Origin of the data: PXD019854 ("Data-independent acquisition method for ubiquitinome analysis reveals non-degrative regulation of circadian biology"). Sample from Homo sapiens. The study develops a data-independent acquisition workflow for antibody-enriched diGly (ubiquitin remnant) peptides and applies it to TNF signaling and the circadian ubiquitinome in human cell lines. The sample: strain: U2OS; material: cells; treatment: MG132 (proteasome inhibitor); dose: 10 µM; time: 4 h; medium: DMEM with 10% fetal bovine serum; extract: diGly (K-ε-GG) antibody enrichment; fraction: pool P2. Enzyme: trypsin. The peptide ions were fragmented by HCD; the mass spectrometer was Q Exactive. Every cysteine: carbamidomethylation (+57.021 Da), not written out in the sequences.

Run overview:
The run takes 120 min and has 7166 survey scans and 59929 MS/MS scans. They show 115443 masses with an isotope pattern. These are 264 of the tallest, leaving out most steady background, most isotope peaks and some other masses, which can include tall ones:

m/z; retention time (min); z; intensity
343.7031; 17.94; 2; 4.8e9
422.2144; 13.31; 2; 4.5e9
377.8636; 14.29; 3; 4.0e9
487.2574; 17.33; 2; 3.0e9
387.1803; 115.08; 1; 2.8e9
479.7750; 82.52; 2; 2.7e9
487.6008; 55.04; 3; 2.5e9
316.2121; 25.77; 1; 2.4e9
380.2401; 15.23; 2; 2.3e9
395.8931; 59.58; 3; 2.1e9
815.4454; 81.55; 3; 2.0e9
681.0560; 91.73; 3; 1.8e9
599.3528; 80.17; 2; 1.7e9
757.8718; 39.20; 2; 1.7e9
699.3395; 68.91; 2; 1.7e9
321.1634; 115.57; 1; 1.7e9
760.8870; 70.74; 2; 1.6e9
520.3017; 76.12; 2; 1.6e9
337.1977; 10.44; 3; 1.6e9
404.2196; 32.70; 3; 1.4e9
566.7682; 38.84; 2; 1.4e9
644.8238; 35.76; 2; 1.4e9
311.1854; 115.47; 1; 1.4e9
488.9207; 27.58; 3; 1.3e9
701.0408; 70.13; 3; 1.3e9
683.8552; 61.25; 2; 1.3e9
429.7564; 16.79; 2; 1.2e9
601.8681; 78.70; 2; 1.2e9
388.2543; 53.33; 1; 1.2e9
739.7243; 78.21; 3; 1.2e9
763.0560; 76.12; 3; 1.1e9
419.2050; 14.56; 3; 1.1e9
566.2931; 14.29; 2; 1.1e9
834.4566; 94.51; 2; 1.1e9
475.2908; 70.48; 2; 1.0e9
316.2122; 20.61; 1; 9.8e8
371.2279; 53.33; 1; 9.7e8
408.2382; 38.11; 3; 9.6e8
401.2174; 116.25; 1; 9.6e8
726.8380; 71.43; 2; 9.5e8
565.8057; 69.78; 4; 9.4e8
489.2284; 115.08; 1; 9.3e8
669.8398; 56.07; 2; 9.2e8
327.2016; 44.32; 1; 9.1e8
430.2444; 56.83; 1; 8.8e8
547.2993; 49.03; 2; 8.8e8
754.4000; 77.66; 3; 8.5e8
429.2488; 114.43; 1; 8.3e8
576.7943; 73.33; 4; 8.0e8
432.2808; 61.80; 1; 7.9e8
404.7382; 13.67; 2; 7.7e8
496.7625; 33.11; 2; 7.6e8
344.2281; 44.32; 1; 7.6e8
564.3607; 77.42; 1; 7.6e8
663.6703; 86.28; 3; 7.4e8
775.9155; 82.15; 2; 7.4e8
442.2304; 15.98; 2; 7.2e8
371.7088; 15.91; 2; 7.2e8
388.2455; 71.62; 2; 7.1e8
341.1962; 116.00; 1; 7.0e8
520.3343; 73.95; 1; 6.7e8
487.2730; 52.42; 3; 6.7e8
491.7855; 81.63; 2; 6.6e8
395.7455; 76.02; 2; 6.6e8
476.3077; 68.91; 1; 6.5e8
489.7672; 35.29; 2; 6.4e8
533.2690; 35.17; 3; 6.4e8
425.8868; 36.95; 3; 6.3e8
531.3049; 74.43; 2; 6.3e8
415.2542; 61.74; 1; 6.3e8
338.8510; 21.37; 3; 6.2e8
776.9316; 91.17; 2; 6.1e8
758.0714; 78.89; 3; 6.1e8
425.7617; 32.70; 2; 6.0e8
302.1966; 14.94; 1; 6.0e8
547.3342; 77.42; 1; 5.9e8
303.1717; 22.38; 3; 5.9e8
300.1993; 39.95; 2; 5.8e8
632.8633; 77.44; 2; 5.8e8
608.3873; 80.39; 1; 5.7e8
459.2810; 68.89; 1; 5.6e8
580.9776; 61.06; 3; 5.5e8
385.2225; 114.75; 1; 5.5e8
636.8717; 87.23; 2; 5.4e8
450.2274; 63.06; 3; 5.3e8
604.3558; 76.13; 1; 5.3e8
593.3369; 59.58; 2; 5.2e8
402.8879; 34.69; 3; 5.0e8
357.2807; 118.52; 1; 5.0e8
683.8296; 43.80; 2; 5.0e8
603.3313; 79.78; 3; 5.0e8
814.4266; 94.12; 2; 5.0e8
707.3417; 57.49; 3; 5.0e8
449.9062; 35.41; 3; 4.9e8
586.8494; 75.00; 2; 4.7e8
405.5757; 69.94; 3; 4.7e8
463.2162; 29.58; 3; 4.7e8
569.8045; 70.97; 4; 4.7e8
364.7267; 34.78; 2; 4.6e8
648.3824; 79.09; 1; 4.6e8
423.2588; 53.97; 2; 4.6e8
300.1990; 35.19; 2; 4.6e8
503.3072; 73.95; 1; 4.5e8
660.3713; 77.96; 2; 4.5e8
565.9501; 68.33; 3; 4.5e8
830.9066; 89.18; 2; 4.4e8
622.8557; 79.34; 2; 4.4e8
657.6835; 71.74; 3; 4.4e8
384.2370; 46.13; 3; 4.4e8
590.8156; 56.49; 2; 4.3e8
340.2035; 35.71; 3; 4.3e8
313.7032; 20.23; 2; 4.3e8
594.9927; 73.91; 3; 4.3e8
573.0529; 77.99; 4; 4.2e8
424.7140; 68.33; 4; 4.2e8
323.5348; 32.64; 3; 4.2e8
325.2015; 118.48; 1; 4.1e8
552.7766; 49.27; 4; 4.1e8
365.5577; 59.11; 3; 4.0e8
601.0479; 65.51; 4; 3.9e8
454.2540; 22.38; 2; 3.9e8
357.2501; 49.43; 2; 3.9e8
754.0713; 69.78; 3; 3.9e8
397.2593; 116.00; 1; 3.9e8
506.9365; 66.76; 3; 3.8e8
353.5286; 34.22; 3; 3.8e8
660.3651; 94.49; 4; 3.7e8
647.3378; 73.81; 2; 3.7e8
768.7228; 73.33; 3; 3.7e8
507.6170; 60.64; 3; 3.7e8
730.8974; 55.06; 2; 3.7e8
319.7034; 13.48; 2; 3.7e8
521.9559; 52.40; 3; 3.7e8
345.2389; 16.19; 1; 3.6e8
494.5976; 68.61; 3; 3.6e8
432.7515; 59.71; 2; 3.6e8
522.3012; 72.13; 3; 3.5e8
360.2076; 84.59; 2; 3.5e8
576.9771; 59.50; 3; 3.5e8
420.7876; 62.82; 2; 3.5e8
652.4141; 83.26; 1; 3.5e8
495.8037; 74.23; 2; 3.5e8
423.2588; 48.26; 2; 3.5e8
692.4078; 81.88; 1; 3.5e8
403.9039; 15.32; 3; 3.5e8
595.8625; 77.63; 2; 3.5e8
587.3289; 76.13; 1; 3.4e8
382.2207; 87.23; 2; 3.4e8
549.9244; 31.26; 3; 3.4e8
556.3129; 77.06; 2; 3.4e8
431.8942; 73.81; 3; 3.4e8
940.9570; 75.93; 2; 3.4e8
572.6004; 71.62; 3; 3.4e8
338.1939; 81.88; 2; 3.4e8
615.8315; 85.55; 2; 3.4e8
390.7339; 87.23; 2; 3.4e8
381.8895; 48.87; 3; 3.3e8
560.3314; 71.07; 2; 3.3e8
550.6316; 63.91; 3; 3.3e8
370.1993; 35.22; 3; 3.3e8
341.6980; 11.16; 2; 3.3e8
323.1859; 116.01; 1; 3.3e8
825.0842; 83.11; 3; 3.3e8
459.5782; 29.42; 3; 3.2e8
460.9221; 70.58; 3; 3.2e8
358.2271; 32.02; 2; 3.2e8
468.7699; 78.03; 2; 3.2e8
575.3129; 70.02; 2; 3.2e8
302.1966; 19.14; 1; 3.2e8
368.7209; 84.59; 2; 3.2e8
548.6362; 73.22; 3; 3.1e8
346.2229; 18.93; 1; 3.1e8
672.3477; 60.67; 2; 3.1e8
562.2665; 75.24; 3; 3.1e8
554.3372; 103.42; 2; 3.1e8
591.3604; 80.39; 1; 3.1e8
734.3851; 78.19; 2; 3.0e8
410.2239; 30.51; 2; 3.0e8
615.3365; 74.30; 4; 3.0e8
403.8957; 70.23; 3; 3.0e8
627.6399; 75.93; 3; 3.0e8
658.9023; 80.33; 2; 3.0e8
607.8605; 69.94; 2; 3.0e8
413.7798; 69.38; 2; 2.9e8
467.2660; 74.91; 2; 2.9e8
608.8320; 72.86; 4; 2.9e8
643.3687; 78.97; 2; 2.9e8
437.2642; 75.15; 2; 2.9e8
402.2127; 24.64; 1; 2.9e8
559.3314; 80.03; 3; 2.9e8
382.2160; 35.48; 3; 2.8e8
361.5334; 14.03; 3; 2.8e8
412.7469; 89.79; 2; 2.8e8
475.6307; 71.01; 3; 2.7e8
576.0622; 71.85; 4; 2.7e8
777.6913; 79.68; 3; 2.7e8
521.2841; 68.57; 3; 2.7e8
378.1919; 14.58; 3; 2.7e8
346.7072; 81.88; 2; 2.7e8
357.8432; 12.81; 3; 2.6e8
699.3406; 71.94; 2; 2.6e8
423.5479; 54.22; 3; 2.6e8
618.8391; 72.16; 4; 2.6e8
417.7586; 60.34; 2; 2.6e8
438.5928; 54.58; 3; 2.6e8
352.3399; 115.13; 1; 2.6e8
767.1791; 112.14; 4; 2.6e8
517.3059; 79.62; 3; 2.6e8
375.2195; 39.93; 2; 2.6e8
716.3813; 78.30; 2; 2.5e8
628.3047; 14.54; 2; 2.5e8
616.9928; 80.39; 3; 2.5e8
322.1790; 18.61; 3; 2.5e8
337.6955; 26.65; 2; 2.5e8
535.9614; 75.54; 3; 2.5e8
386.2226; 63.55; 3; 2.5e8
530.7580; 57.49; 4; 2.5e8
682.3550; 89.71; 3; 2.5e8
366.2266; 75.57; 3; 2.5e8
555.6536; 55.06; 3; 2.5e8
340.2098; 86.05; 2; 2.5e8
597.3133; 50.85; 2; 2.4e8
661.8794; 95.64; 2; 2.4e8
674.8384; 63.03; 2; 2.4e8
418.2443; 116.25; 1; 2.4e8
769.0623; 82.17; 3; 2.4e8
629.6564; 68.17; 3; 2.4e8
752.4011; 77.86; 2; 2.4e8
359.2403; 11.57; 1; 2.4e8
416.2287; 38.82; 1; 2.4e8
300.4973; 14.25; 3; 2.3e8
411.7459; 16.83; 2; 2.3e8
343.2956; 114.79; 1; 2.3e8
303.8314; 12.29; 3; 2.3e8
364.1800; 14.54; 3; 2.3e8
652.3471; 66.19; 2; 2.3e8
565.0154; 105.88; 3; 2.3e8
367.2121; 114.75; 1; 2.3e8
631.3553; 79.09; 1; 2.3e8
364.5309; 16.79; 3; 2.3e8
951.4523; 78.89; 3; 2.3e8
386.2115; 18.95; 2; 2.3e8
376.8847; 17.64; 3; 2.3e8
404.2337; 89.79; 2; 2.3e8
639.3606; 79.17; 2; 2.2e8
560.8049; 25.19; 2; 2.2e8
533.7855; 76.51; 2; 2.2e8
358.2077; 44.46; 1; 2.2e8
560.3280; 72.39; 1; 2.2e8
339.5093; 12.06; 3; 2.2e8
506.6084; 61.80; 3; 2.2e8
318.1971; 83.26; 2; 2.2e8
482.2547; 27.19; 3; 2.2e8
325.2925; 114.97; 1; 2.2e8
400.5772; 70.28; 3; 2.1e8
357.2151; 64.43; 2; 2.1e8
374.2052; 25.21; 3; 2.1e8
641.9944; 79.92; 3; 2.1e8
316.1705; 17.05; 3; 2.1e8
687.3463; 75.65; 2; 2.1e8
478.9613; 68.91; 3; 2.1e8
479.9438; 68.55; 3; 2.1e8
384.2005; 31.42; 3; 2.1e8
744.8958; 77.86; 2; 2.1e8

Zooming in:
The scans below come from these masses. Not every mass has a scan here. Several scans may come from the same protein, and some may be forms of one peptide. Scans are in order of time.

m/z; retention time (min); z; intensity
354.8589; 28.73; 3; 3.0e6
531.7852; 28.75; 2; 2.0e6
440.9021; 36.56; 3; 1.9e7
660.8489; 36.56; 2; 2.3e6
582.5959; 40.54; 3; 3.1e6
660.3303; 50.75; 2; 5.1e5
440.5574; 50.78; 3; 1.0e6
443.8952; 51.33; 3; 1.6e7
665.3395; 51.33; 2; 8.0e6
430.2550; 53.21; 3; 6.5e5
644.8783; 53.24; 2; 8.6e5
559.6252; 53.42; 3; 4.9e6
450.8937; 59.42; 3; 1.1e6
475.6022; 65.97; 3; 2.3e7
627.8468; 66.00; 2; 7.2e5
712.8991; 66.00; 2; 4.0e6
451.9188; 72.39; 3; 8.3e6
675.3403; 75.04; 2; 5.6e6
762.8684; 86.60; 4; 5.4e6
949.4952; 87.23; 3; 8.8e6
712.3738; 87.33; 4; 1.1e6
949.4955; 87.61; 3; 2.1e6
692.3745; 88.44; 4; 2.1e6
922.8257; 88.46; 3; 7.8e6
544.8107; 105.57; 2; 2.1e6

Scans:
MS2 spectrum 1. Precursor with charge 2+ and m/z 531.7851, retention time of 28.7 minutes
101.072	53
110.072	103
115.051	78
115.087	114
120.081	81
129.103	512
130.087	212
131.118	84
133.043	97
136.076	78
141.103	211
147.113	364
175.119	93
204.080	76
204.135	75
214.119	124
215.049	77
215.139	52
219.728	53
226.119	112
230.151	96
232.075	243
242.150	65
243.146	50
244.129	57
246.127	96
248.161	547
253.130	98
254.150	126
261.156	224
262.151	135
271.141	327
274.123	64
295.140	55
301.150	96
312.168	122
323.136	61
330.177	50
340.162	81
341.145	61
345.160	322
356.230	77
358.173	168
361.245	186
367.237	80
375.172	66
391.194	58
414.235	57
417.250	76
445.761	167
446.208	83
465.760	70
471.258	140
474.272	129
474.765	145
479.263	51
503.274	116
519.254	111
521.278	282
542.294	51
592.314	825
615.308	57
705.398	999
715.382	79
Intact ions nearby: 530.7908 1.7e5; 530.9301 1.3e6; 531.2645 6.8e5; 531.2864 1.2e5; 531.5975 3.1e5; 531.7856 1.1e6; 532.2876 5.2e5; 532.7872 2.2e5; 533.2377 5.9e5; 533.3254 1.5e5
Labelled peaks:
ion	m/z
y1 +K	147.113
y2 +T	248.161
y3 +I	361.245
y4 +C	521.278
y5 +A	592.314
y6 +L	705.398
y7^2+ +K[GG]	474.272
b2 +DK[GG]	358.173
b3 +L	471.258
b4 +A	542.294
y1-H2O	129.103
y1-NH3	130.087
y2-H2O	230.151
y7-NH3^2+	465.760
b2-H2O	340.162
b2-NH3	341.145
a2	330.177
int AC-CO	204.080
int IT	215.139
int AC	232.075
int CI-CO	246.127
int CI	274.123
int LAC	345.160
int K[GG]L	356.230
int CIT	375.172
int ACIT	446.208
imm(C(cam))	133.043
Potential peptides:
1) DK[GG]LACITK (0.99)

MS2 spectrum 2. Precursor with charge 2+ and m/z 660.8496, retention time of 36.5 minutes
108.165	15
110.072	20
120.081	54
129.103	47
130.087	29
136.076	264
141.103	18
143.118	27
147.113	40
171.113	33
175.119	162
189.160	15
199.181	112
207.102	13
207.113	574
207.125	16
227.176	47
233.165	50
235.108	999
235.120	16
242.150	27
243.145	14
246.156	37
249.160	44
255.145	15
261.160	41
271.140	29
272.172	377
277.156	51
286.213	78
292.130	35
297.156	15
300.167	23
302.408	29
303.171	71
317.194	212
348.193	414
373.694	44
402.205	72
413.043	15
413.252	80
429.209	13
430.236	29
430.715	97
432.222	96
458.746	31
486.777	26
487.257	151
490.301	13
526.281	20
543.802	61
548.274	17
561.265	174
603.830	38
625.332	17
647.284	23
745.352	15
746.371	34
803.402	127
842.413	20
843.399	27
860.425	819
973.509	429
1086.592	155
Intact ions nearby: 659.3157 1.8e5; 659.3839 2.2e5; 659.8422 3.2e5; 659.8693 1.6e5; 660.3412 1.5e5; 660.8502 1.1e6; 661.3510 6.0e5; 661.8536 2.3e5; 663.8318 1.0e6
Labelled peaks:
ion	m/z
y1 +R	175.119
y2 +A	246.156
y3 +A	317.194
y4 +D	432.222
y5 +E	561.265
y6 +K[GG]	803.402
y6^2+	402.205
y7 +G	860.425
y7^2+	430.715
y8 +L	973.509
y8^2+	487.257
y9 +L	1086.592
y9^2+	543.802
y10^2+ +Y	625.332
b2 +AY	235.108
b3 +L	348.193
y3-NH3	300.167
y7-H2O	842.413
y7-NH3	843.399
a2	207.113
int LG-CO	143.118
int LG	171.113
int LL-CO	199.181
int LL	227.176
int YL-CO	249.160
int YL	277.156
int LGK[GG]	413.252
int GK[GG]E	429.209
imm(Y)	136.076
Potential peptides:
1) AYLLGK[GG]EDAAR (0.99)

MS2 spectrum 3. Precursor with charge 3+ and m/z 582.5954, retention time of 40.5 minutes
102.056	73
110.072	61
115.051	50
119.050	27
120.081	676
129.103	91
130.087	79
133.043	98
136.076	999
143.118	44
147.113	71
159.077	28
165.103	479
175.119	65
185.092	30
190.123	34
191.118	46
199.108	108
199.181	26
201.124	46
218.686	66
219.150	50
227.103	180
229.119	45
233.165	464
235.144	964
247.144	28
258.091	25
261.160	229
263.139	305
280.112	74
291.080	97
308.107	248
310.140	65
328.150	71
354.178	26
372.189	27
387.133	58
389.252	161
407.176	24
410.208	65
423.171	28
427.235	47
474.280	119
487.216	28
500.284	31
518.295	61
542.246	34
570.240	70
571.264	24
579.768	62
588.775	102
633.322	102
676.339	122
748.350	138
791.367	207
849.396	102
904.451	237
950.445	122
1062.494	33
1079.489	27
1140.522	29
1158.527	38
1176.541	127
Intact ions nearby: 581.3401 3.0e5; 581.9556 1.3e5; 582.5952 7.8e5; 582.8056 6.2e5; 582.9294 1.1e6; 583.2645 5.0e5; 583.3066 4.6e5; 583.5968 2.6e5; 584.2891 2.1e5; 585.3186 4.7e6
Labelled peaks:
ion	m/z
y1 +K	147.113
y2 +K[GG]	389.252
y3 +E	518.295
y4 +D	633.322
y5 +D	748.350
y6 +T	849.396
y7 +T	950.445
y8 +E	1079.489
y9 +P	1176.541
y9^2+	588.775
b2 +YV	263.139
b3 +F	410.208
b4 +C	570.240
y1-H2O	129.103
y1-NH3	130.087
y3-H2O	500.284
y9-H2O	1158.527
y9-H2O^2+	579.768
a2	235.144
a4	542.246
int PE-CO	199.108
int VF-CO	219.150
int PE	227.103
int VF	247.144
int CP	258.091
int FC-CO	280.112
int FC	308.107
int PET-H2O	310.140
int PET	328.150
int EK[GG]-H2O	354.178
int EK[GG]	372.189
int CPE	387.133
int VFC	407.176
int DEK[GG]	487.216
imm(E)	102.056
imm(F)	120.081
imm(C(cam))	133.043
imm(Y)	136.076
Potential peptides:
1) YVFCPETTDDEK[GG]K (0.99)

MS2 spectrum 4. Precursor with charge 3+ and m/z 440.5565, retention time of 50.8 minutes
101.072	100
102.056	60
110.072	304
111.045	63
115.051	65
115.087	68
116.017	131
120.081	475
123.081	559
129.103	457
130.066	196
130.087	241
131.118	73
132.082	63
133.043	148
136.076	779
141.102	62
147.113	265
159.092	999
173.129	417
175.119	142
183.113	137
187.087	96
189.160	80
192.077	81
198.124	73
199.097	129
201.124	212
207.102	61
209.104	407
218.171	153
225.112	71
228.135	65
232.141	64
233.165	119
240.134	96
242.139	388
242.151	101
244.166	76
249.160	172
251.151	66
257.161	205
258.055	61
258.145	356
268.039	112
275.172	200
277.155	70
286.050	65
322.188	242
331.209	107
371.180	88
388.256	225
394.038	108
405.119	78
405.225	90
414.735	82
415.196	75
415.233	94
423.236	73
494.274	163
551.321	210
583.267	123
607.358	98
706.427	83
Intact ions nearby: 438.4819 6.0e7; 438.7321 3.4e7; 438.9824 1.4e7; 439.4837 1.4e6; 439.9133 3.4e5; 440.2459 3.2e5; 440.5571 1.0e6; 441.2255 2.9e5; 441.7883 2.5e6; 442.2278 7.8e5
Labelled peaks:
ion	m/z
y1 +K	147.113
y2 +Q	275.172
y3 +I	388.256
y4 +Y	551.321
b2 +AH	209.104
b3 +L	322.188
b4 +T	423.236
b5 +C	583.267
y1-H2O	129.103
y1-NH3	130.087
y2-H2O	257.161
y2-NH3	258.145
b4-H2O	405.225
imm(Q)	101.072
imm(H)	110.072
imm(C(cam))	133.043
imm(Y)	136.076
imm(W)	159.092
Potential peptides:
1) AHLTCWYIQK (0.99)

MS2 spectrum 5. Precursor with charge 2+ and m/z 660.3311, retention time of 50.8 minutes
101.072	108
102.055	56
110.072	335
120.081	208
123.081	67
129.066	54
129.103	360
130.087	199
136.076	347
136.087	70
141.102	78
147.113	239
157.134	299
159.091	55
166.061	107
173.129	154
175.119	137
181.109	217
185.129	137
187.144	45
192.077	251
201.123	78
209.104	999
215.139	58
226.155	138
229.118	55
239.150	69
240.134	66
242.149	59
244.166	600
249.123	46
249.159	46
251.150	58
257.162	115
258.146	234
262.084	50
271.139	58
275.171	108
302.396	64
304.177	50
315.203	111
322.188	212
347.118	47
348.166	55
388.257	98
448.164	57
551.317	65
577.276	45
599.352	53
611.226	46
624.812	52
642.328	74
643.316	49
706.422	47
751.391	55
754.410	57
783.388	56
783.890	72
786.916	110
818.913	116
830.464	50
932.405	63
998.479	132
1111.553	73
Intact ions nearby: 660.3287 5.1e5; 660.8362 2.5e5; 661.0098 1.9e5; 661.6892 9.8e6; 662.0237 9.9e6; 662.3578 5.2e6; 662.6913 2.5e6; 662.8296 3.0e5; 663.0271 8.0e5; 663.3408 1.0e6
Same neutral mass as scan 4, at another charge and at about the same time. The peaks in common include scan 4's b2, b3, y1, y2, y3 and y4.
Labelled peaks:
ion	m/z
y1 +K	147.113
y2 +Q	275.171
y3 +I	388.257
y4 +Y	551.317
y7 +TCW	998.479
y8 +L	1111.553
y9^2+ +H	624.812
b2 +AH	209.104
b3 +L	322.188
b7	932.405
y1-H2O	129.103
y1-NH3	130.087
y2-H2O	257.162
y2-NH3	258.146
b3-H2O	304.177
a2	181.109
int LT-CO	187.144
int LT	215.139
int IQ	242.149
int HL	251.150
int TC	262.084
int CW	347.118
int TCW	448.164
int TCWY	611.226
imm(Q)	101.072
imm(H)	110.072
imm(Y)	136.076
imm(W)	159.091
Potential peptides:
1) AHLTCWYIQK (0.99)

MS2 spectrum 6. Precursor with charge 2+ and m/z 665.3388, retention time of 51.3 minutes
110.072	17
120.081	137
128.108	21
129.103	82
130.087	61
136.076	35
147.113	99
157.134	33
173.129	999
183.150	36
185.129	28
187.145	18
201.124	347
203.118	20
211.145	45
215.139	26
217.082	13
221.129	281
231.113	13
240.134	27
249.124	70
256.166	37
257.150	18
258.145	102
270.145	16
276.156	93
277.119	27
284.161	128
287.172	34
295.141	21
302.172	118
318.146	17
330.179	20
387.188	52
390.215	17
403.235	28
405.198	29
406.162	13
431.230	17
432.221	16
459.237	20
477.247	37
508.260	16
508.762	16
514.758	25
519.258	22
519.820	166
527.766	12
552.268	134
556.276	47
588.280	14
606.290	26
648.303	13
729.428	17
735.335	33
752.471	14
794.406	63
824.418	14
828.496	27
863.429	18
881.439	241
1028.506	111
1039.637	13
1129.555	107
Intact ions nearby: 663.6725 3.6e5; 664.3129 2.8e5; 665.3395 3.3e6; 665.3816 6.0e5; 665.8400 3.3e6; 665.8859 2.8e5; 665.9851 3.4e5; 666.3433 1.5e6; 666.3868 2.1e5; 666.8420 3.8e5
Labelled peaks:
ion	m/z
y1 +K	147.113
y2 +E	276.156
y3 +E	405.198
y4 +F	552.268
y5 +K[GG]	794.406
y6 +S	881.439
y7 +F	1028.506
y7^2+	514.758
y8 +T	1129.555
b2 +SL	201.124
b3 +T	302.172
b8^2+	527.766
y1-H2O	129.103
y1-NH3	130.087
y2-H2O	258.145
y3-H2O	387.188
y6-H2O	863.429
y6-H2O^2+	432.221
y8-H2O^2+	556.276
b3-H2O	284.161
b4-H2O	431.230
a2	173.129
int LT-CO	187.145
int LT	215.139
int TF-CO	221.129
int TF-H2O	231.113
int TF	249.124
int FE	277.119
int SK[GG]	330.179
int K[GG]F	390.215
int FEE	406.162
int FSK[GG]-H2O	459.237
int FSK[GG]	477.247
int K[GG]FE	519.258
int SK[GG]FE	606.290
int K[GG]FEE	648.303
imm(F)	120.081
Potential peptides:
1) SLTFSK[GG]FEEK (0.99)

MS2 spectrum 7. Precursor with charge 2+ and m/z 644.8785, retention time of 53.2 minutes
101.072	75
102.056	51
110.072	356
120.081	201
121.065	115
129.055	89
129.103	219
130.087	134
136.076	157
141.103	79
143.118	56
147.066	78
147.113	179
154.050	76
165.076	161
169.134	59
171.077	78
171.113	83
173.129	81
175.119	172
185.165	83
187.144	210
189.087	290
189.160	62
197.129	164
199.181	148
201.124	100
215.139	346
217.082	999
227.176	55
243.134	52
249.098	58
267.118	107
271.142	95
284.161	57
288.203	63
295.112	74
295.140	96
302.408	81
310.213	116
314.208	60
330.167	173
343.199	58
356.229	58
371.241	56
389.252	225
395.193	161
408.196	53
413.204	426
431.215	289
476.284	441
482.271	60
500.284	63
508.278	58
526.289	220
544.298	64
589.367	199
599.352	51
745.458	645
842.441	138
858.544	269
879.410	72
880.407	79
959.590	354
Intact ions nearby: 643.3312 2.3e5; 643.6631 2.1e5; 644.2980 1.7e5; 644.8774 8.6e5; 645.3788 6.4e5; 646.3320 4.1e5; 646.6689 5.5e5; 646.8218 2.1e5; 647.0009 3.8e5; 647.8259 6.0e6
Labelled peaks:
ion	m/z
y1 +K	147.113
y2 +K[GG]	389.252
y3 +S	476.284
y4 +I	589.367
y6 +VG	745.458
y7 +L	858.544
y8 +T	959.590
b2 +SE	217.082
b3 +I	330.167
b4 +T	431.215
b5 +L	544.298
y1-H2O	129.103
y1-NH3	130.087
y2-H2O	371.241
b4-H2O	413.204
b5-H2O	526.289
a2	189.087
int GI-CO	143.118
int GI	171.113
int IS-CO	173.129
int IT-CO	187.144
int IT-H2O	197.129
int IS	201.124
int IT	215.139
int EI	243.134
int TLV	314.208
int GISK[GG]	500.284
imm(E)	102.056
Potential peptides:
1) SEITLVGISK[GG]K (0.99)

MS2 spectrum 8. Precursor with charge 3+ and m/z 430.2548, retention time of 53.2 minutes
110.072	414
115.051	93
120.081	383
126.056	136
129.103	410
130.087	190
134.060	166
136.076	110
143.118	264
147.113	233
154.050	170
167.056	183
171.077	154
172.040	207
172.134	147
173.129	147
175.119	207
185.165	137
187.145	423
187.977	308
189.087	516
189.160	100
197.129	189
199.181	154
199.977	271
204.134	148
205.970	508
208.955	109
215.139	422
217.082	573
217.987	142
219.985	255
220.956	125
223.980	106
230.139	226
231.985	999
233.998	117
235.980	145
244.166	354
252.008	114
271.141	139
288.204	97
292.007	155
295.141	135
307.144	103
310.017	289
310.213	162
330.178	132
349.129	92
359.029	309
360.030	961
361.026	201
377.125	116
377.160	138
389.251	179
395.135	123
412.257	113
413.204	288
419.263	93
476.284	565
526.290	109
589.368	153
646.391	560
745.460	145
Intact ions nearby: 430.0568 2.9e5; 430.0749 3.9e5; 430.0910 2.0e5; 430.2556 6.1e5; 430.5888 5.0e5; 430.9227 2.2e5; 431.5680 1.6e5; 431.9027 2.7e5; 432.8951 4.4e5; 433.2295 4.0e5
Same neutral mass as scan 7, at another charge and at about the same time. Shared peaks include scan 7's b2, y1, y2, y3, y4 and y6.
Labelled peaks:
ion	m/z
y1 +K	147.113
y2 +K[GG]	389.251
y3 +S	476.284
y4 +I	589.368
y5 +G	646.391
y6 +V	745.460
b2 +SE	217.082
y1-H2O	129.103
y1-NH3	130.087
b4-H2O	413.204
b5-H2O	526.290
a2	189.087
Potential peptides:
1) SEITLVGISK[GG]K (0.99)

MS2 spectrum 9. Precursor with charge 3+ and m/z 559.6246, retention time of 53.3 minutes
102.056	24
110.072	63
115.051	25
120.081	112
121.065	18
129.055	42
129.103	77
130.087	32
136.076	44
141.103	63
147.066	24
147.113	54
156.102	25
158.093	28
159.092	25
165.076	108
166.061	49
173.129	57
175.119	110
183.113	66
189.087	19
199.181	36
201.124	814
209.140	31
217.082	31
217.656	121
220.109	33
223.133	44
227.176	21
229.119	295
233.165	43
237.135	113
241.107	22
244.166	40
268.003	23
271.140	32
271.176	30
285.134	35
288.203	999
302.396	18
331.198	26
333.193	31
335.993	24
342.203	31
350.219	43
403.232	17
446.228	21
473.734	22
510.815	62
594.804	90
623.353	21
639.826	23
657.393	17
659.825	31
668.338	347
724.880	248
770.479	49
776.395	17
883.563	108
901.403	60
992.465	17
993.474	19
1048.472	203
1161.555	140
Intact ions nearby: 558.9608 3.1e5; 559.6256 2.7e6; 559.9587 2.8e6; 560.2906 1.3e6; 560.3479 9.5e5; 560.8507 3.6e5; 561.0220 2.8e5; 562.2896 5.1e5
Labelled peaks:
ion	m/z
y1 +R	175.119
y2 +L	288.203
y3 +D	403.232
y7^2+	473.734
y8^2+ +K[GG]	594.804
y9^2+ +F	668.338
y10^2+ +I	724.880
b2 +DL	229.119
b3 +I	342.203
y1-NH3	158.093
y2-NH3	271.176
y9-NH3^2+	659.825
a2	201.124
int LI-CO	199.181
int LI	227.176
imm(E)	102.056
imm(F)	120.081
Potential peptides:
1) DLIFK[GG]EREEDLR (0.90)
Probable co-eluting peptide: VHLIVQVSPK, 2+, precursor 560.35. Ions: y1 147.113, b2 237.135, y2 244.166, y3 331.198, b3 350.219, y6 657.393, y7 770.479, y8 883.563

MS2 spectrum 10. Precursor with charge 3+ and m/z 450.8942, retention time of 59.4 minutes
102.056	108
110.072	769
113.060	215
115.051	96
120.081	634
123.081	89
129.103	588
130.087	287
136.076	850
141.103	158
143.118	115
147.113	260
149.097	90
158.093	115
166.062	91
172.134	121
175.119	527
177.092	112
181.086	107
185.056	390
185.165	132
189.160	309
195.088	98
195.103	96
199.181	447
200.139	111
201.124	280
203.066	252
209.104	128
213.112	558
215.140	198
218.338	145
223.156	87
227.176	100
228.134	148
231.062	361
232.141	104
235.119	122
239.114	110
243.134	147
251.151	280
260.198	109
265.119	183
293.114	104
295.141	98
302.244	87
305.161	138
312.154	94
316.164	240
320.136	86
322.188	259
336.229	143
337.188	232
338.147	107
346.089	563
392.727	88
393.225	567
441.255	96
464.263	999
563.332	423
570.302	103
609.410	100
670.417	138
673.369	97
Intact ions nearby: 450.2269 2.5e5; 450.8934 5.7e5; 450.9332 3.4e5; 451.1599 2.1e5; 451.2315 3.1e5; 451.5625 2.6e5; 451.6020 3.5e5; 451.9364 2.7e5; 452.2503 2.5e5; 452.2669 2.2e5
Labelled peaks:
ion	m/z
y1 +R	175.119
y2 +F	322.188
y3 +A	393.225
y4 +A	464.263
y5 +V	563.332
b2 +DD	231.062
b3 +D	346.089
y1-NH3	158.093
y2-NH3	305.161
a2	203.066
imm(F)	120.081
Potential peptides:
1) DDDLSK[GG]VAAFR (0.99)

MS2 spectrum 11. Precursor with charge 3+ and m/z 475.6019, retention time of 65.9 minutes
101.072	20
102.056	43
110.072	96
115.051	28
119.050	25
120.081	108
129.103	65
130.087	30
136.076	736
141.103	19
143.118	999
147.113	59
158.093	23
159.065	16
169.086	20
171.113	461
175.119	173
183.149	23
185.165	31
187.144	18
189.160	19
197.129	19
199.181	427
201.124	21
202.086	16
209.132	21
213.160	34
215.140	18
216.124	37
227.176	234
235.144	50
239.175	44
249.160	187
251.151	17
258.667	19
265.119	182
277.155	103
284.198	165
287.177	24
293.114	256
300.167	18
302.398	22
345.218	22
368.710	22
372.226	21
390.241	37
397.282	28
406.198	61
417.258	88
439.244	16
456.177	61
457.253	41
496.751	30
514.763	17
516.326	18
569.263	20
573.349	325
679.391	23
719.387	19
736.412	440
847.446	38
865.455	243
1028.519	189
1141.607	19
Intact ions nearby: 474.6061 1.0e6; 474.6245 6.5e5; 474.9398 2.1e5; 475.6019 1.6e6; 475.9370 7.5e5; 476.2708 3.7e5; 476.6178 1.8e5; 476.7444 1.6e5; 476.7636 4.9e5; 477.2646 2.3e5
Labelled peaks:
ion	m/z
y1 +R	175.119
y2 +K[GG]	417.258
y2^2+	209.132
y4 +VG	573.349
y4^2+	287.177
y5 +Y	736.412
y5^2+	368.710
y6 +E	865.455
y7 +Y	1028.519
y7^2+	514.763
y8 +L	1141.607
b2 +AV	171.113
b3 +L	284.198
b4 +L	397.282
y1-NH3	158.093
y3-NH3	457.253
y5-NH3	719.387
y6-H2O	847.446
a2	143.118
int VL-CO	185.165
int LL-CO	199.181
int VL	213.160
int LL	227.176
int LY-CO	249.160
int YE-CO	265.119
int LY	277.155
int YE	293.114
int GK[GG]	300.167
int LLY	390.241
int LYE	406.198
int YEY	456.177
int LYEY	569.263
imm(E)	102.056
imm(Y)	136.076
Potential peptides:
1) AVLLYEYVGK[GG]R (0.98)

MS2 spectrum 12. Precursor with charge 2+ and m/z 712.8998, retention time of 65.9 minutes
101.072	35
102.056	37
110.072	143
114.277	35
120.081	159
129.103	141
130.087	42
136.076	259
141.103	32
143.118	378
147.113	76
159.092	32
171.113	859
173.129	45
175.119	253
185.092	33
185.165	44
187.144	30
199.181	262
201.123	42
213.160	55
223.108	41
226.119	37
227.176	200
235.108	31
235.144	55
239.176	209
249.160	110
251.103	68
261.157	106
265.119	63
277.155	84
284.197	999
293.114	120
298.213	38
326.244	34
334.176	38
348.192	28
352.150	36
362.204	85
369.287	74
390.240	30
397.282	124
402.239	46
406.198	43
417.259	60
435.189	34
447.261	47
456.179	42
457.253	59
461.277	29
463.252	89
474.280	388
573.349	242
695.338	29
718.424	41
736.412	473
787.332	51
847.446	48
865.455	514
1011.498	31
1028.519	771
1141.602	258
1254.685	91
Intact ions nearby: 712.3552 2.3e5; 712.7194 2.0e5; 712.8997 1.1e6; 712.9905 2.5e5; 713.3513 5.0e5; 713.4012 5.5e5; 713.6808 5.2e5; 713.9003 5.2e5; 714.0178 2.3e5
The same neutral mass as scan 11, in a different charge state and at about the same time. The peaks in common include scan 11's b4, y1, y2, y4, y5, y6, y7 and y8.
Labelled peaks:
ion	m/z
y1 +R	175.119
y2 +K[GG]	417.259
y3 +G	474.280
y4 +V	573.349
y5 +Y	736.412
y6 +E	865.455
y7 +Y	1028.519
y8 +L	1141.602
y9 +L	1254.685
b2 +AV	171.113
b3 +L	284.197
b4 +L	397.282
y3-NH3	457.253
y6-H2O	847.446
y7-NH3	1011.498
a2	143.118
a4	369.287
int VL-CO	185.165
int LL-CO	199.181
int VL	213.160
int LL	227.176
int LY-CO	249.160
int YE-CO	265.119
int LY	277.155
int YE	293.114
int VLL	326.244
int LLY	390.240
int LYE	406.198
int YEY	456.179
imm(E)	102.056
imm(Y)	136.076
Potential peptides:
1) AVLLYEYVGK[GG]R (0.99)

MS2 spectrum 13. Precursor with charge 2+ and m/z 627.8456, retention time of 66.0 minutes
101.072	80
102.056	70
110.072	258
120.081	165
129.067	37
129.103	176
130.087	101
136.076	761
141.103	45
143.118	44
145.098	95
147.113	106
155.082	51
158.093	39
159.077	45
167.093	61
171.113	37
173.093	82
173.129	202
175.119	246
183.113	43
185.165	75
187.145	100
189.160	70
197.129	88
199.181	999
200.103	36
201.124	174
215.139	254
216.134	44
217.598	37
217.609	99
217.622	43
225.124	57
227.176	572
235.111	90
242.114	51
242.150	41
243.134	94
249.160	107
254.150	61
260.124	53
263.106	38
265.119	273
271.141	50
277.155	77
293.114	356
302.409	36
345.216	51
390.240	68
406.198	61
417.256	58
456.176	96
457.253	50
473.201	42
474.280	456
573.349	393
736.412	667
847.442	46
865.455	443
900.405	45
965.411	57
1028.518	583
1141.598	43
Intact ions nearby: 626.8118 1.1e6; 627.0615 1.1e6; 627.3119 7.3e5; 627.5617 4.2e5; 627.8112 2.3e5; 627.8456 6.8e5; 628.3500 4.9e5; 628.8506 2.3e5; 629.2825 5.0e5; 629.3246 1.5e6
Relative to scan 11, this peptide measures about 170.11 Da lighter. The two peak together, so the shorter may have broken off the longer in the ion source. The peaks in common include that scan's y1, y2, y4, y5, y6, y7 and y8. Moved by the same mass: scan 11's b4 to 227.176 (b2 here).
Labelled peaks:
ion	m/z
y1 +R	175.119
y2 +K[GG]	417.256
y3 +G	474.280
y4 +V	573.349
y5 +Y	736.412
y6 +E	865.455
y7 +Y	1028.518
y8 +L	1141.598
b2 +LL	227.176
b3 +Y	390.240
y1-NH3	158.093
y3-NH3	457.253
y6-H2O	847.442
a2	199.181
int LY-CO	249.160
int YE-CO	265.119
int LY	277.155
int YE	293.114
int LYE	406.198
int YEY	456.176
imm(E)	102.056
imm(Y)	136.076
Potential peptides:
1) LLYEYVGK[GG]R (0.99)

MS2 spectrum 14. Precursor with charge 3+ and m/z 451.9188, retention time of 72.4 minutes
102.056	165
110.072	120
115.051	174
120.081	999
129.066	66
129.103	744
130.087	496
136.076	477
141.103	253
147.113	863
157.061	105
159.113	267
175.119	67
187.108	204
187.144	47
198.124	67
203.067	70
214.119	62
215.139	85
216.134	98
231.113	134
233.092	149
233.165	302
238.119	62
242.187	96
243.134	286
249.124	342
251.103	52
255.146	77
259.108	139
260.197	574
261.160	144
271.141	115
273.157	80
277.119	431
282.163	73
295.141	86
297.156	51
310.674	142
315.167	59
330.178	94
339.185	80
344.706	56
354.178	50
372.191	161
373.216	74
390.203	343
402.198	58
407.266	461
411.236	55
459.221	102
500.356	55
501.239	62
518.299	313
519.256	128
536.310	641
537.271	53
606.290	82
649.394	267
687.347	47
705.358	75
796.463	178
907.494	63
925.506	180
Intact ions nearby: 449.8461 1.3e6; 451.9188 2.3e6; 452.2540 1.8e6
Labelled peaks:
ion	m/z
y1 +K	147.113
y2 +L	260.197
y3 +F	407.266
y4 +E	536.310
y5 +I	649.394
y6 +F	796.463
y7 +E	925.506
b2 +VS	187.108
b5 +K[GG]EF	705.358
y1-H2O	129.103
y1-NH3	130.087
y2-H2O	242.187
y4-H2O	518.299
y7-H2O	907.494
b3-H2O	411.236
b5-H2O	687.347
a2	159.113
int IE-CO	215.139
int FI-CO	233.165
int IE	243.134
int EF-CO	249.124
int EF-H2O	259.108
int FI	261.160
int EF	277.119
int SK[GG]	330.178
int K[GG]E-H2O	354.178
int K[GG]E	372.191
int EFI	390.203
int SK[GG]E	459.221
int K[GG]EF	519.256
int FIEF	537.271
int SK[GG]EF	606.290
imm(E)	102.056
imm(F)	120.081
Potential peptides:
1) VSK[GG]EFIEFLK (0.99)

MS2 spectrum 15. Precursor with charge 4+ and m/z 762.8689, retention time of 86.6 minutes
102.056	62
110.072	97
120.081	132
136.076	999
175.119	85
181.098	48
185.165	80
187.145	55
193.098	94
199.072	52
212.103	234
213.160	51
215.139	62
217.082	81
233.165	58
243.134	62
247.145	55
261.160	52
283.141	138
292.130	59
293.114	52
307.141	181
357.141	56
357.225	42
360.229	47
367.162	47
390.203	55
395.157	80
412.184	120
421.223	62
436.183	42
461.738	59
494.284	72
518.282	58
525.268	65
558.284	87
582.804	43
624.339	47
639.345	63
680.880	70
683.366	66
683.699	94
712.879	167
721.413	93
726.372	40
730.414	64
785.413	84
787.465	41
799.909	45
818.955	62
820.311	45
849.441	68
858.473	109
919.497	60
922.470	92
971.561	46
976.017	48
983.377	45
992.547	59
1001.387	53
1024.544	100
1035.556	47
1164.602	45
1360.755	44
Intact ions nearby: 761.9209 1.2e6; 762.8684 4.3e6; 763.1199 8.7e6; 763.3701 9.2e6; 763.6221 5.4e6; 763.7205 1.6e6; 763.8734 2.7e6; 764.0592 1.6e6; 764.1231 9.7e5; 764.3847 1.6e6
Labelled peaks:
ion	m/z
y1 +R	175.119
y3 +VM[Oxidation]	421.223
y4 +H	558.284
y6 +NI	785.413
y7 +H	922.470
y7^2+	461.738
y8 +I	1035.556
y8^2+	518.282
y9 +E	1164.602
y9^2+	582.804
y10^2+ +L	639.345
y11^2+ +F	712.879
y13^2+ +LV	818.955
y16^2+ +NAE	976.017
y17^2+ +P	1024.544
y17^3+	683.366
b10	1001.387
y3-CH4SO	357.225
y4-CH4SO	494.284
y6-CH4SO	721.413
y7-CH4SO	858.473
y8-CH4SO	971.561
y11-CH4SO	1360.755
y11-CH4SO^2+	680.880
y17-CH4SO^2+	992.547
b9-H2O	820.311
b10-H2O	983.377
int LV-CO	185.165
int ES-H2O	199.072
int PN	212.103
int LV	213.160
int EL-CO	215.139
int ES	217.082
int FL-CO	233.165
int EL	243.134
int VF	247.145
int FL	261.160
int PNA	283.141
int YE	293.114
int LVF	360.229
int FLE	390.203
int PNAE	412.184
int PNAEL	525.268
int PNAELV	624.339
imm(E)	102.056
imm(H)	110.072
imm(F)	120.081
imm(Y)	136.076
y17^3+ M+1	683.699
Potential peptides:
1) GGGYESESAYPNAELVFLEIHNIHVM[Oxidation]R (0.90)

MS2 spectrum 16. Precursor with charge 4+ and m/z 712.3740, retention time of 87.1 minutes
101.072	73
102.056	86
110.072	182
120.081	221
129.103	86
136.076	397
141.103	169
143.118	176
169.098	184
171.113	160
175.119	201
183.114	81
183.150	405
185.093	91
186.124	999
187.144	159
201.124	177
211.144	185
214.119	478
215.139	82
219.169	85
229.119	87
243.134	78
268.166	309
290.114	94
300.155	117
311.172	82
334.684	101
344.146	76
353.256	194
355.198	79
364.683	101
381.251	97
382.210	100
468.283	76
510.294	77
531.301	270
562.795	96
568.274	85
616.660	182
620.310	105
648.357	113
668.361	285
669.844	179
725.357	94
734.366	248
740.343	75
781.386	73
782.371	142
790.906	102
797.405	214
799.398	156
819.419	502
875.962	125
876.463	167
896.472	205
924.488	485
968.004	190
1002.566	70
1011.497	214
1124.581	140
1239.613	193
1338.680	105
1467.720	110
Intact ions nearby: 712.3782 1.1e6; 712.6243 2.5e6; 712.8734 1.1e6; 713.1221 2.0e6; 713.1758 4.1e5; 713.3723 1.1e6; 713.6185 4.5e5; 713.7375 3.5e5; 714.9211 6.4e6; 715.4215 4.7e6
Labelled peaks:
ion	m/z
y1 +R	175.119
y4 +GGK[GG]	531.301
y5 +H	668.361
y5^2+	334.684
y6 +E	797.405
y7 +V	896.472
y8 +D	1011.497
y9 +I	1124.581
y9^2+	562.795
y10 +D	1239.613
y10^2+	620.310
y11 +V	1338.680
y11^2+	669.844
y12 +E	1467.720
y12^2+	734.366
y13^2+ +I	790.906
y14^2+ +G	819.419
y15^2+ +L	875.962
y16^2+ +P	924.488
y16^3+	616.660
y17^2+ +S	968.004
b2 +NV	214.119
b9	799.398
y12-H2O^2+	725.357
b6-H2O	568.274
b9-H2O	781.386
b9-NH3	782.371
a2	186.124
int VA-CO	143.118
int VA	171.113
int LS-H2O	183.114
int PL-CO	183.150
int SP	185.093
int LS	201.124
int PL	211.144
int IE-CO	215.139
int EV	229.119
int IE	243.134
int PLG	268.166
int GIE	300.155
int EVD	344.146
int SPLG	355.198
int PLGI	381.251
int PLGIE	510.294
imm(E)	102.056
imm(H)	110.072
y15^2+ M+1	876.463
Potential peptides:
1) NVGESVAAALSPLGIEVDIDVEHGGK[GG]R (0.99)

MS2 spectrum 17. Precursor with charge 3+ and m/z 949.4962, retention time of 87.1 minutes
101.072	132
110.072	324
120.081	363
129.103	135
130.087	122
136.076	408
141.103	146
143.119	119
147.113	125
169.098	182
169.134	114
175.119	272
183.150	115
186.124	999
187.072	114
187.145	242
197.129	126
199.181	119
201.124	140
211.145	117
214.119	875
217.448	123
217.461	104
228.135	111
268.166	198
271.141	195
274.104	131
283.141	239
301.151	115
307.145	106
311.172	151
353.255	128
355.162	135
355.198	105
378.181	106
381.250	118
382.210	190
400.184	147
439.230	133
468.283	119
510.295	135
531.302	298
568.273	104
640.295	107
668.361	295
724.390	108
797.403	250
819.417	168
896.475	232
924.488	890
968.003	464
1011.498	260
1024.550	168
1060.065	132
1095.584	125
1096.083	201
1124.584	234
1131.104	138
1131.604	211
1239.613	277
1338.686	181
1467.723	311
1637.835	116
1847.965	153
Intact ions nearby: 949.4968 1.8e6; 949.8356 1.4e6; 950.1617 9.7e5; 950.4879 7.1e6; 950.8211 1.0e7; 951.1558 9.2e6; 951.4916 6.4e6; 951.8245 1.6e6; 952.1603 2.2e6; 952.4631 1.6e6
The same neutral mass as scan 16, at another charge and at about the same time. Recurring here: that scan's y8, y9, y10, y11, y12, y14^2+, y16^2+ and y17^2+.
Labelled peaks:
ion	m/z
y1 +R	175.119
y4 +GGK[GG]	531.302
y5 +H	668.361
y6 +E	797.403
y7 +V	896.475
y8 +D	1011.498
y9 +I	1124.584
y10 +D	1239.613
y11 +V	1338.686
y12 +E	1467.723
y14 +GI	1637.835
y14^2+	819.417
y16 +PL	1847.965
y16^2+	924.488
y17^2+ +S	968.003
y18^2+ +L	1024.550
y19^2+ +A	1060.065
y20^2+ +A	1095.584
y21^2+ +A	1131.104
b2 +NV	214.119
b3 +G	271.141
b4 +E	400.184
b6-H2O	568.273
b7-NH3	640.295
a2	186.124
int PL-CO	183.150
int GE	187.072
int LS	201.124
int PL	211.145
int PLG	268.166
int GES	274.104
int SPLG	355.198
int PLGI	381.250
int PLGIE	510.295
imm(H)	110.072
y20^2+ M+1	1096.083
y21^2+ M+1	1131.604
Potential peptides:
1) NVGESVAAALSPLGIEVDIDVEHGGK[GG]R (0.99)

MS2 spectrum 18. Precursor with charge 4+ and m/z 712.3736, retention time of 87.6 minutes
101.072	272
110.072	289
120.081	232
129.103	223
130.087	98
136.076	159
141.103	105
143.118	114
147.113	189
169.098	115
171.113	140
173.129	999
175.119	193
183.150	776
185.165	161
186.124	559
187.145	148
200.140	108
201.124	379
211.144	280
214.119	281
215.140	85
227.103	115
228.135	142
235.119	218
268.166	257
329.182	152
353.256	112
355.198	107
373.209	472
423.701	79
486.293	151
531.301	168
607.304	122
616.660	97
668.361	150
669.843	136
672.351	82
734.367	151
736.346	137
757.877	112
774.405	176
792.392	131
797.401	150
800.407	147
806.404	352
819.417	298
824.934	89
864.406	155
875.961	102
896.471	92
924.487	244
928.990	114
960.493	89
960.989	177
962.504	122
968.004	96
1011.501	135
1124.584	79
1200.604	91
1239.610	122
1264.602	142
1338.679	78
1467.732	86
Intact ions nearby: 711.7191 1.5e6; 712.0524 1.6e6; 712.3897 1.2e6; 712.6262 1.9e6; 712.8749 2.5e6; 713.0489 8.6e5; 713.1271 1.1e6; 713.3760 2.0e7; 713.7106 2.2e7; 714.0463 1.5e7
Same neutral mass as scan 17, at another charge. The peaks in common include scan 17's y8, y9, y10, y11, y12, y14^2+, y16^2+ and y17^2+.
Labelled peaks:
ion	m/z
y1 +R	175.119
y4 +GGK[GG]	531.301
y5 +H	668.361
y6 +E	797.401
y7 +V	896.471
y8 +D	1011.501
y9 +I	1124.584
y10 +D	1239.610
y11 +V	1338.679
y11^2+	669.843
y12 +E	1467.732
y12^2+	734.367
y14^2+ +GI	819.417
y15^2+ +L	875.961
y16^2+ +P	924.487
y16^3+	616.660
y17^2+ +S	968.004
b2 +NV	214.119
a2	186.124
int PLG	268.166
int SVAA	329.182
int SPLG	355.198
imm(H)	110.072
Potential peptides:
1) NVGESVAAALSPLGIEVDIDVEHGGK[GG]R (0.99)

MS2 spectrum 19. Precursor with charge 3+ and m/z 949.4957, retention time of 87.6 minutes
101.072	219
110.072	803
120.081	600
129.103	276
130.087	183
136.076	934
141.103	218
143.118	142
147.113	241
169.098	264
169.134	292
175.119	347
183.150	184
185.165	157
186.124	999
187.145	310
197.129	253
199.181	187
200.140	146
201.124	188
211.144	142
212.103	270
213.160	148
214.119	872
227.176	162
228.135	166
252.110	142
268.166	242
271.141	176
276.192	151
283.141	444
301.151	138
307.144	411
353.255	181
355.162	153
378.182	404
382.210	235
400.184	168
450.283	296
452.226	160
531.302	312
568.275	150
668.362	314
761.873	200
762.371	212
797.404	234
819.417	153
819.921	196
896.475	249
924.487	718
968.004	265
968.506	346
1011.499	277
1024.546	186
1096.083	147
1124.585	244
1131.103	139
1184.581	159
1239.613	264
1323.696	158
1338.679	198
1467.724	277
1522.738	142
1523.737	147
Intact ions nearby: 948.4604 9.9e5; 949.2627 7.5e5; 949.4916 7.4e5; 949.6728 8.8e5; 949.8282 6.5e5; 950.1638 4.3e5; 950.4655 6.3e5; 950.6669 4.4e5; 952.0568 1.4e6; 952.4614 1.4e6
Same neutral mass as scan 18, in a different charge state and at about the same time. Shared peaks include scan 18's y8, y9, y10, y11, y12, y14^2+, y16^2+ and y17^2+.
Labelled peaks:
ion	m/z
y1 +R	175.119
y4 +GGK[GG]	531.302
y5 +H	668.362
y6 +E	797.404
y7 +V	896.475
y8 +D	1011.499
y9 +I	1124.585
y10 +D	1239.613
y11 +V	1338.679
y12 +E	1467.724
y14^2+ +GI	819.417
y16^2+ +PL	924.487
y17^2+ +S	968.004
y18^2+ +L	1024.546
y21^2+ +AAA	1131.103
b2 +NV	214.119
b3 +G	271.141
b4 +E	400.184
b6-H2O	568.275
a2	186.124
int PL-CO	183.150
int LS	201.124
int PL	211.144
int HGG	252.110
int PLG	268.166
imm(H)	110.072
y14^2+ M+1	819.921
y17^2+ M+1	968.506
Potential peptides:
1) NVGESVAAALSPLGIEVDIDVEHGGK[GG]R (0.99)

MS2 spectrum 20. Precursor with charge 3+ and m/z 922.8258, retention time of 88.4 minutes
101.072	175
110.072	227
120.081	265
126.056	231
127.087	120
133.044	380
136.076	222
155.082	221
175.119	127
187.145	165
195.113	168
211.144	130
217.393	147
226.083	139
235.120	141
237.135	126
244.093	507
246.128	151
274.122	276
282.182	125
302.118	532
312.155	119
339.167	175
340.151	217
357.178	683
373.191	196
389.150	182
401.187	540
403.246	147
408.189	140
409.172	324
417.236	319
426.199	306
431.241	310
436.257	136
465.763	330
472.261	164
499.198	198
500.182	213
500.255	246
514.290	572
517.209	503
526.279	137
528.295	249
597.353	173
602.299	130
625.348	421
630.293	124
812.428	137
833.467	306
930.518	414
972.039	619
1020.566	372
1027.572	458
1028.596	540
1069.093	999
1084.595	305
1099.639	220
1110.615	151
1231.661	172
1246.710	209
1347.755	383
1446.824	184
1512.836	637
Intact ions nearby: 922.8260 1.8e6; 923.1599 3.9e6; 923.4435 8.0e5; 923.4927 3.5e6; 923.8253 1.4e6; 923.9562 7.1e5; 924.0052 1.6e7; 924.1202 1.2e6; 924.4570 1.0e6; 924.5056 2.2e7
Labelled peaks:
ion	m/z
y1 +R	175.119
y8	833.467
y8^2+	417.236
y9 +P	930.518
y9^2+	465.763
y10 +P	1027.572
y10^2+	514.290
y11 +G	1084.595
y12 +F	1231.661
y15 +PLA	1512.836
y19^2+	972.039
y20^2+ +P	1020.566
y21^2+ +P	1069.093
b2 +QD	244.093
b3 +L	357.178
b4 +C	517.209
b5 +L	630.293
b2-H2O	226.083
b3-H2O	339.167
b3-NH3	340.151
b4-H2O	499.198
b4-NH3	500.182
a1	101.072
a5	602.299
int GP-CO	127.087
int GP	155.082
int PP	195.113
int LP	211.144
int PH	235.120
int HV	237.135
int LC-CO	246.128
int LC	274.122
int PLA	282.182
int AFGP	373.191
int DLC	389.150
int PPHV	431.241
int PPPPH	526.279
int PPPHV	528.295
int PPPPHV	625.348
imm(H)	110.072
imm(F)	120.081
imm(C(cam))	133.044
Potential peptides:
1) QDLCLPPPPHVPLAFGPPPPQAPAPR (0.99)

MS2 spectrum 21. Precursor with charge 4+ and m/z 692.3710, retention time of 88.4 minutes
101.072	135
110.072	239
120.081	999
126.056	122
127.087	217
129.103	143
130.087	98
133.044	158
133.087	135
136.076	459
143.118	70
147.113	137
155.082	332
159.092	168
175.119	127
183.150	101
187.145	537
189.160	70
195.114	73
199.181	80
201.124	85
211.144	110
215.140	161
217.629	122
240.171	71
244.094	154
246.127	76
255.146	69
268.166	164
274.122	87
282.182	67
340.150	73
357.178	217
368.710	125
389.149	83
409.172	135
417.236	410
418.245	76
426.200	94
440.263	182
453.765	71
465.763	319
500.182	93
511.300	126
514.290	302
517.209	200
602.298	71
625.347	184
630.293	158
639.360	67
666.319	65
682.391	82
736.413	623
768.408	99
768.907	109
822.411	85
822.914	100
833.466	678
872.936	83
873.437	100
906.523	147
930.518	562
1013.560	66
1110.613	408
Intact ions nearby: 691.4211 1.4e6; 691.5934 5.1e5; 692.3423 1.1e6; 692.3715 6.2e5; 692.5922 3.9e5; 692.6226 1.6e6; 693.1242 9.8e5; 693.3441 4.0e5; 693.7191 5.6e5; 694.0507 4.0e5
The same neutral mass as scan 20, at another charge and at about the same time. Recurring here: scan 20's b4, b5, y1, y8, y8^2+, y9, y9^2+ and y10^2+.
Labelled peaks:
ion	m/z
y1 +R	175.119
y4 +PAP	440.263
y5 +A	511.300
y6 +Q	639.360
y7 +P	736.413
y7^2+	368.710
y8 +P	833.466
y8^2+	417.236
y9 +P	930.518
y9^2+	465.763
y10^2+ +P	514.290
b2 +QD	244.094
b3 +L	357.178
b4 +C	517.209
b5 +L	630.293
b14^2+	768.408
y2-NH3	255.146
b3-NH3	340.150
b4-NH3	500.182
a1	101.072
a5	602.298
int GP-CO	127.087
int GP	155.082
int LP-CO	183.150
int PP	195.114
int LP	211.144
int LC-CO	246.127
int LC	274.122
int PLA	282.182
int DLC	389.149
int PPPPHV	625.347
imm(H)	110.072
imm(F)	120.081
imm(C(cam))	133.044
b14^2+ M+1	768.907
Potential peptides:
1) QDLCLPPPPHVPLAFGPPPPQAPAPR (0.99)

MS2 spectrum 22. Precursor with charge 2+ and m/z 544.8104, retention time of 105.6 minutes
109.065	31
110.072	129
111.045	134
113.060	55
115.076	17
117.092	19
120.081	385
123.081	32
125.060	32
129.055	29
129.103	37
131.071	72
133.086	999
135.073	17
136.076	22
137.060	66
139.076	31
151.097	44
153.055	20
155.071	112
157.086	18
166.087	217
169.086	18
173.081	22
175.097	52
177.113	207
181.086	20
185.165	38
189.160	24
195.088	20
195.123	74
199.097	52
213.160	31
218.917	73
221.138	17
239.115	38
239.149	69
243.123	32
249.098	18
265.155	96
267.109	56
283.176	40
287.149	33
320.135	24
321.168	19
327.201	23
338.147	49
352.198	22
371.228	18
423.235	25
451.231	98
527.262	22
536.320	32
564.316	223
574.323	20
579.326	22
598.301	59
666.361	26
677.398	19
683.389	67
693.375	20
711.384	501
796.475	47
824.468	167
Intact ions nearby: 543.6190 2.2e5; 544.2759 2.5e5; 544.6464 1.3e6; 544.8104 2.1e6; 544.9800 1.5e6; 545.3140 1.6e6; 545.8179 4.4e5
Labelled peaks:
ion	m/z
y1 +F	166.087
y2 +V	265.155
b2 +HE	267.109
b3 +A	338.147
b4 +L	451.231
b5 +L	564.316
b6 +F	711.384
b7 +L	824.468
b2-H2O	249.098
b3-H2O	320.135
b6-H2O	693.375
a2	239.115
a4	423.235
a5	536.320
a6	683.389
a7	796.475
int LV-CO	185.165
int LV	213.160
imm(H)	110.072
imm(F)	120.081
Potential peptides:
1) HEALLFLVF (0.99)

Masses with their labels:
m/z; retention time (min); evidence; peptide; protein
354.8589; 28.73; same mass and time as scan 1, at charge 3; DK[GG]LACITK; RABGEF1
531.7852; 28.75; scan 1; DK[GG]LACITK; RABGEF1
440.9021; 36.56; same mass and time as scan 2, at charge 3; AYLLGK[GG]EDAAR; SQSTM1
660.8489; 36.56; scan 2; AYLLGK[GG]EDAAR; SQSTM1
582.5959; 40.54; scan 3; YVFCPETTDDEK[GG]K; RABGEF1
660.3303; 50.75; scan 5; AHLTCWYIQK; NATD1
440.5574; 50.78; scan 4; AHLTCWYIQK; NATD1
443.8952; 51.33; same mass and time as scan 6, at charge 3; SLTFSK[GG]FEEK; RABGEF1
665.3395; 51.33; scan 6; SLTFSK[GG]FEEK; RABGEF1
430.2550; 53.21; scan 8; SEITLVGISK[GG]K; RPAP2
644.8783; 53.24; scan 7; SEITLVGISK[GG]K; RPAP2
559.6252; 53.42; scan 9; DLIFK[GG]EREEDLR; RRAGA (or a close relative)
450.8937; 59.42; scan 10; DDDLSK[GG]VAAFR; MTMR1
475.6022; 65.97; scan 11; AVLLYEYVGK[GG]R; NATD1
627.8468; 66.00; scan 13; LLYEYVGK[GG]R; NATD1
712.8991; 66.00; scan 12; AVLLYEYVGK[GG]R; NATD1
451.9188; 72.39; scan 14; VSK[GG]EFIEFLK; RABGEF1
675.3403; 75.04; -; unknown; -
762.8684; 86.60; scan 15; GGGYESESAYPNAELVFLEIHNIHVM[Oxidation]R; MTMR1
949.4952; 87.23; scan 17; NVGESVAAALSPLGIEVDIDVEHGGK[GG]R; SQSTM1
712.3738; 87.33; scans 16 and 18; NVGESVAAALSPLGIEVDIDVEHGGK[GG]R; SQSTM1
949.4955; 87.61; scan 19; NVGESVAAALSPLGIEVDIDVEHGGK[GG]R; SQSTM1
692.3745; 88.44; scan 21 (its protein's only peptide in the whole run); QDLCLPPPPHVPLAFGPPPPQAPAPR; SLX1A (rests on one peptide)
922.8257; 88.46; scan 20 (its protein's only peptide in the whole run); QDLCLPPPPHVPLAFGPPPPQAPAPR; SLX1A (rests on one peptide)
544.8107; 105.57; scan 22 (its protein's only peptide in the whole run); HEALLFLVF; FBH1 (rests on one peptide)

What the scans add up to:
- Scans 1, 3, 6 and 14: 4 peptides of Rab5 GDP/GTP exchange factor (RABGEF1, Q9UJ41). These scans cover residues 80-89, 138-147, 222-234 and 286-293 of its 491 residues.
- Scans 2, 16, 17, 18 and 19: 2 peptides of Sequestosome-1 (SQSTM1, Q13501). These scans cover residues 8-18 and 239-265 of its 440 residues.
- Scans 4, 5, 11, 12 and 13: 3 peptides of Protein NATD1 (NATD1, Q8N6N6). These scans cover residues 41-51 and 88-97 of its 113 residues.
- Scans 10 and 15: 2 peptides of Phosphatidylinositol-3-phosphate phosphatase MTMR1 (MTMR1, Q13613). These scans cover residues 273-283 and 355-381 of its 665 residues.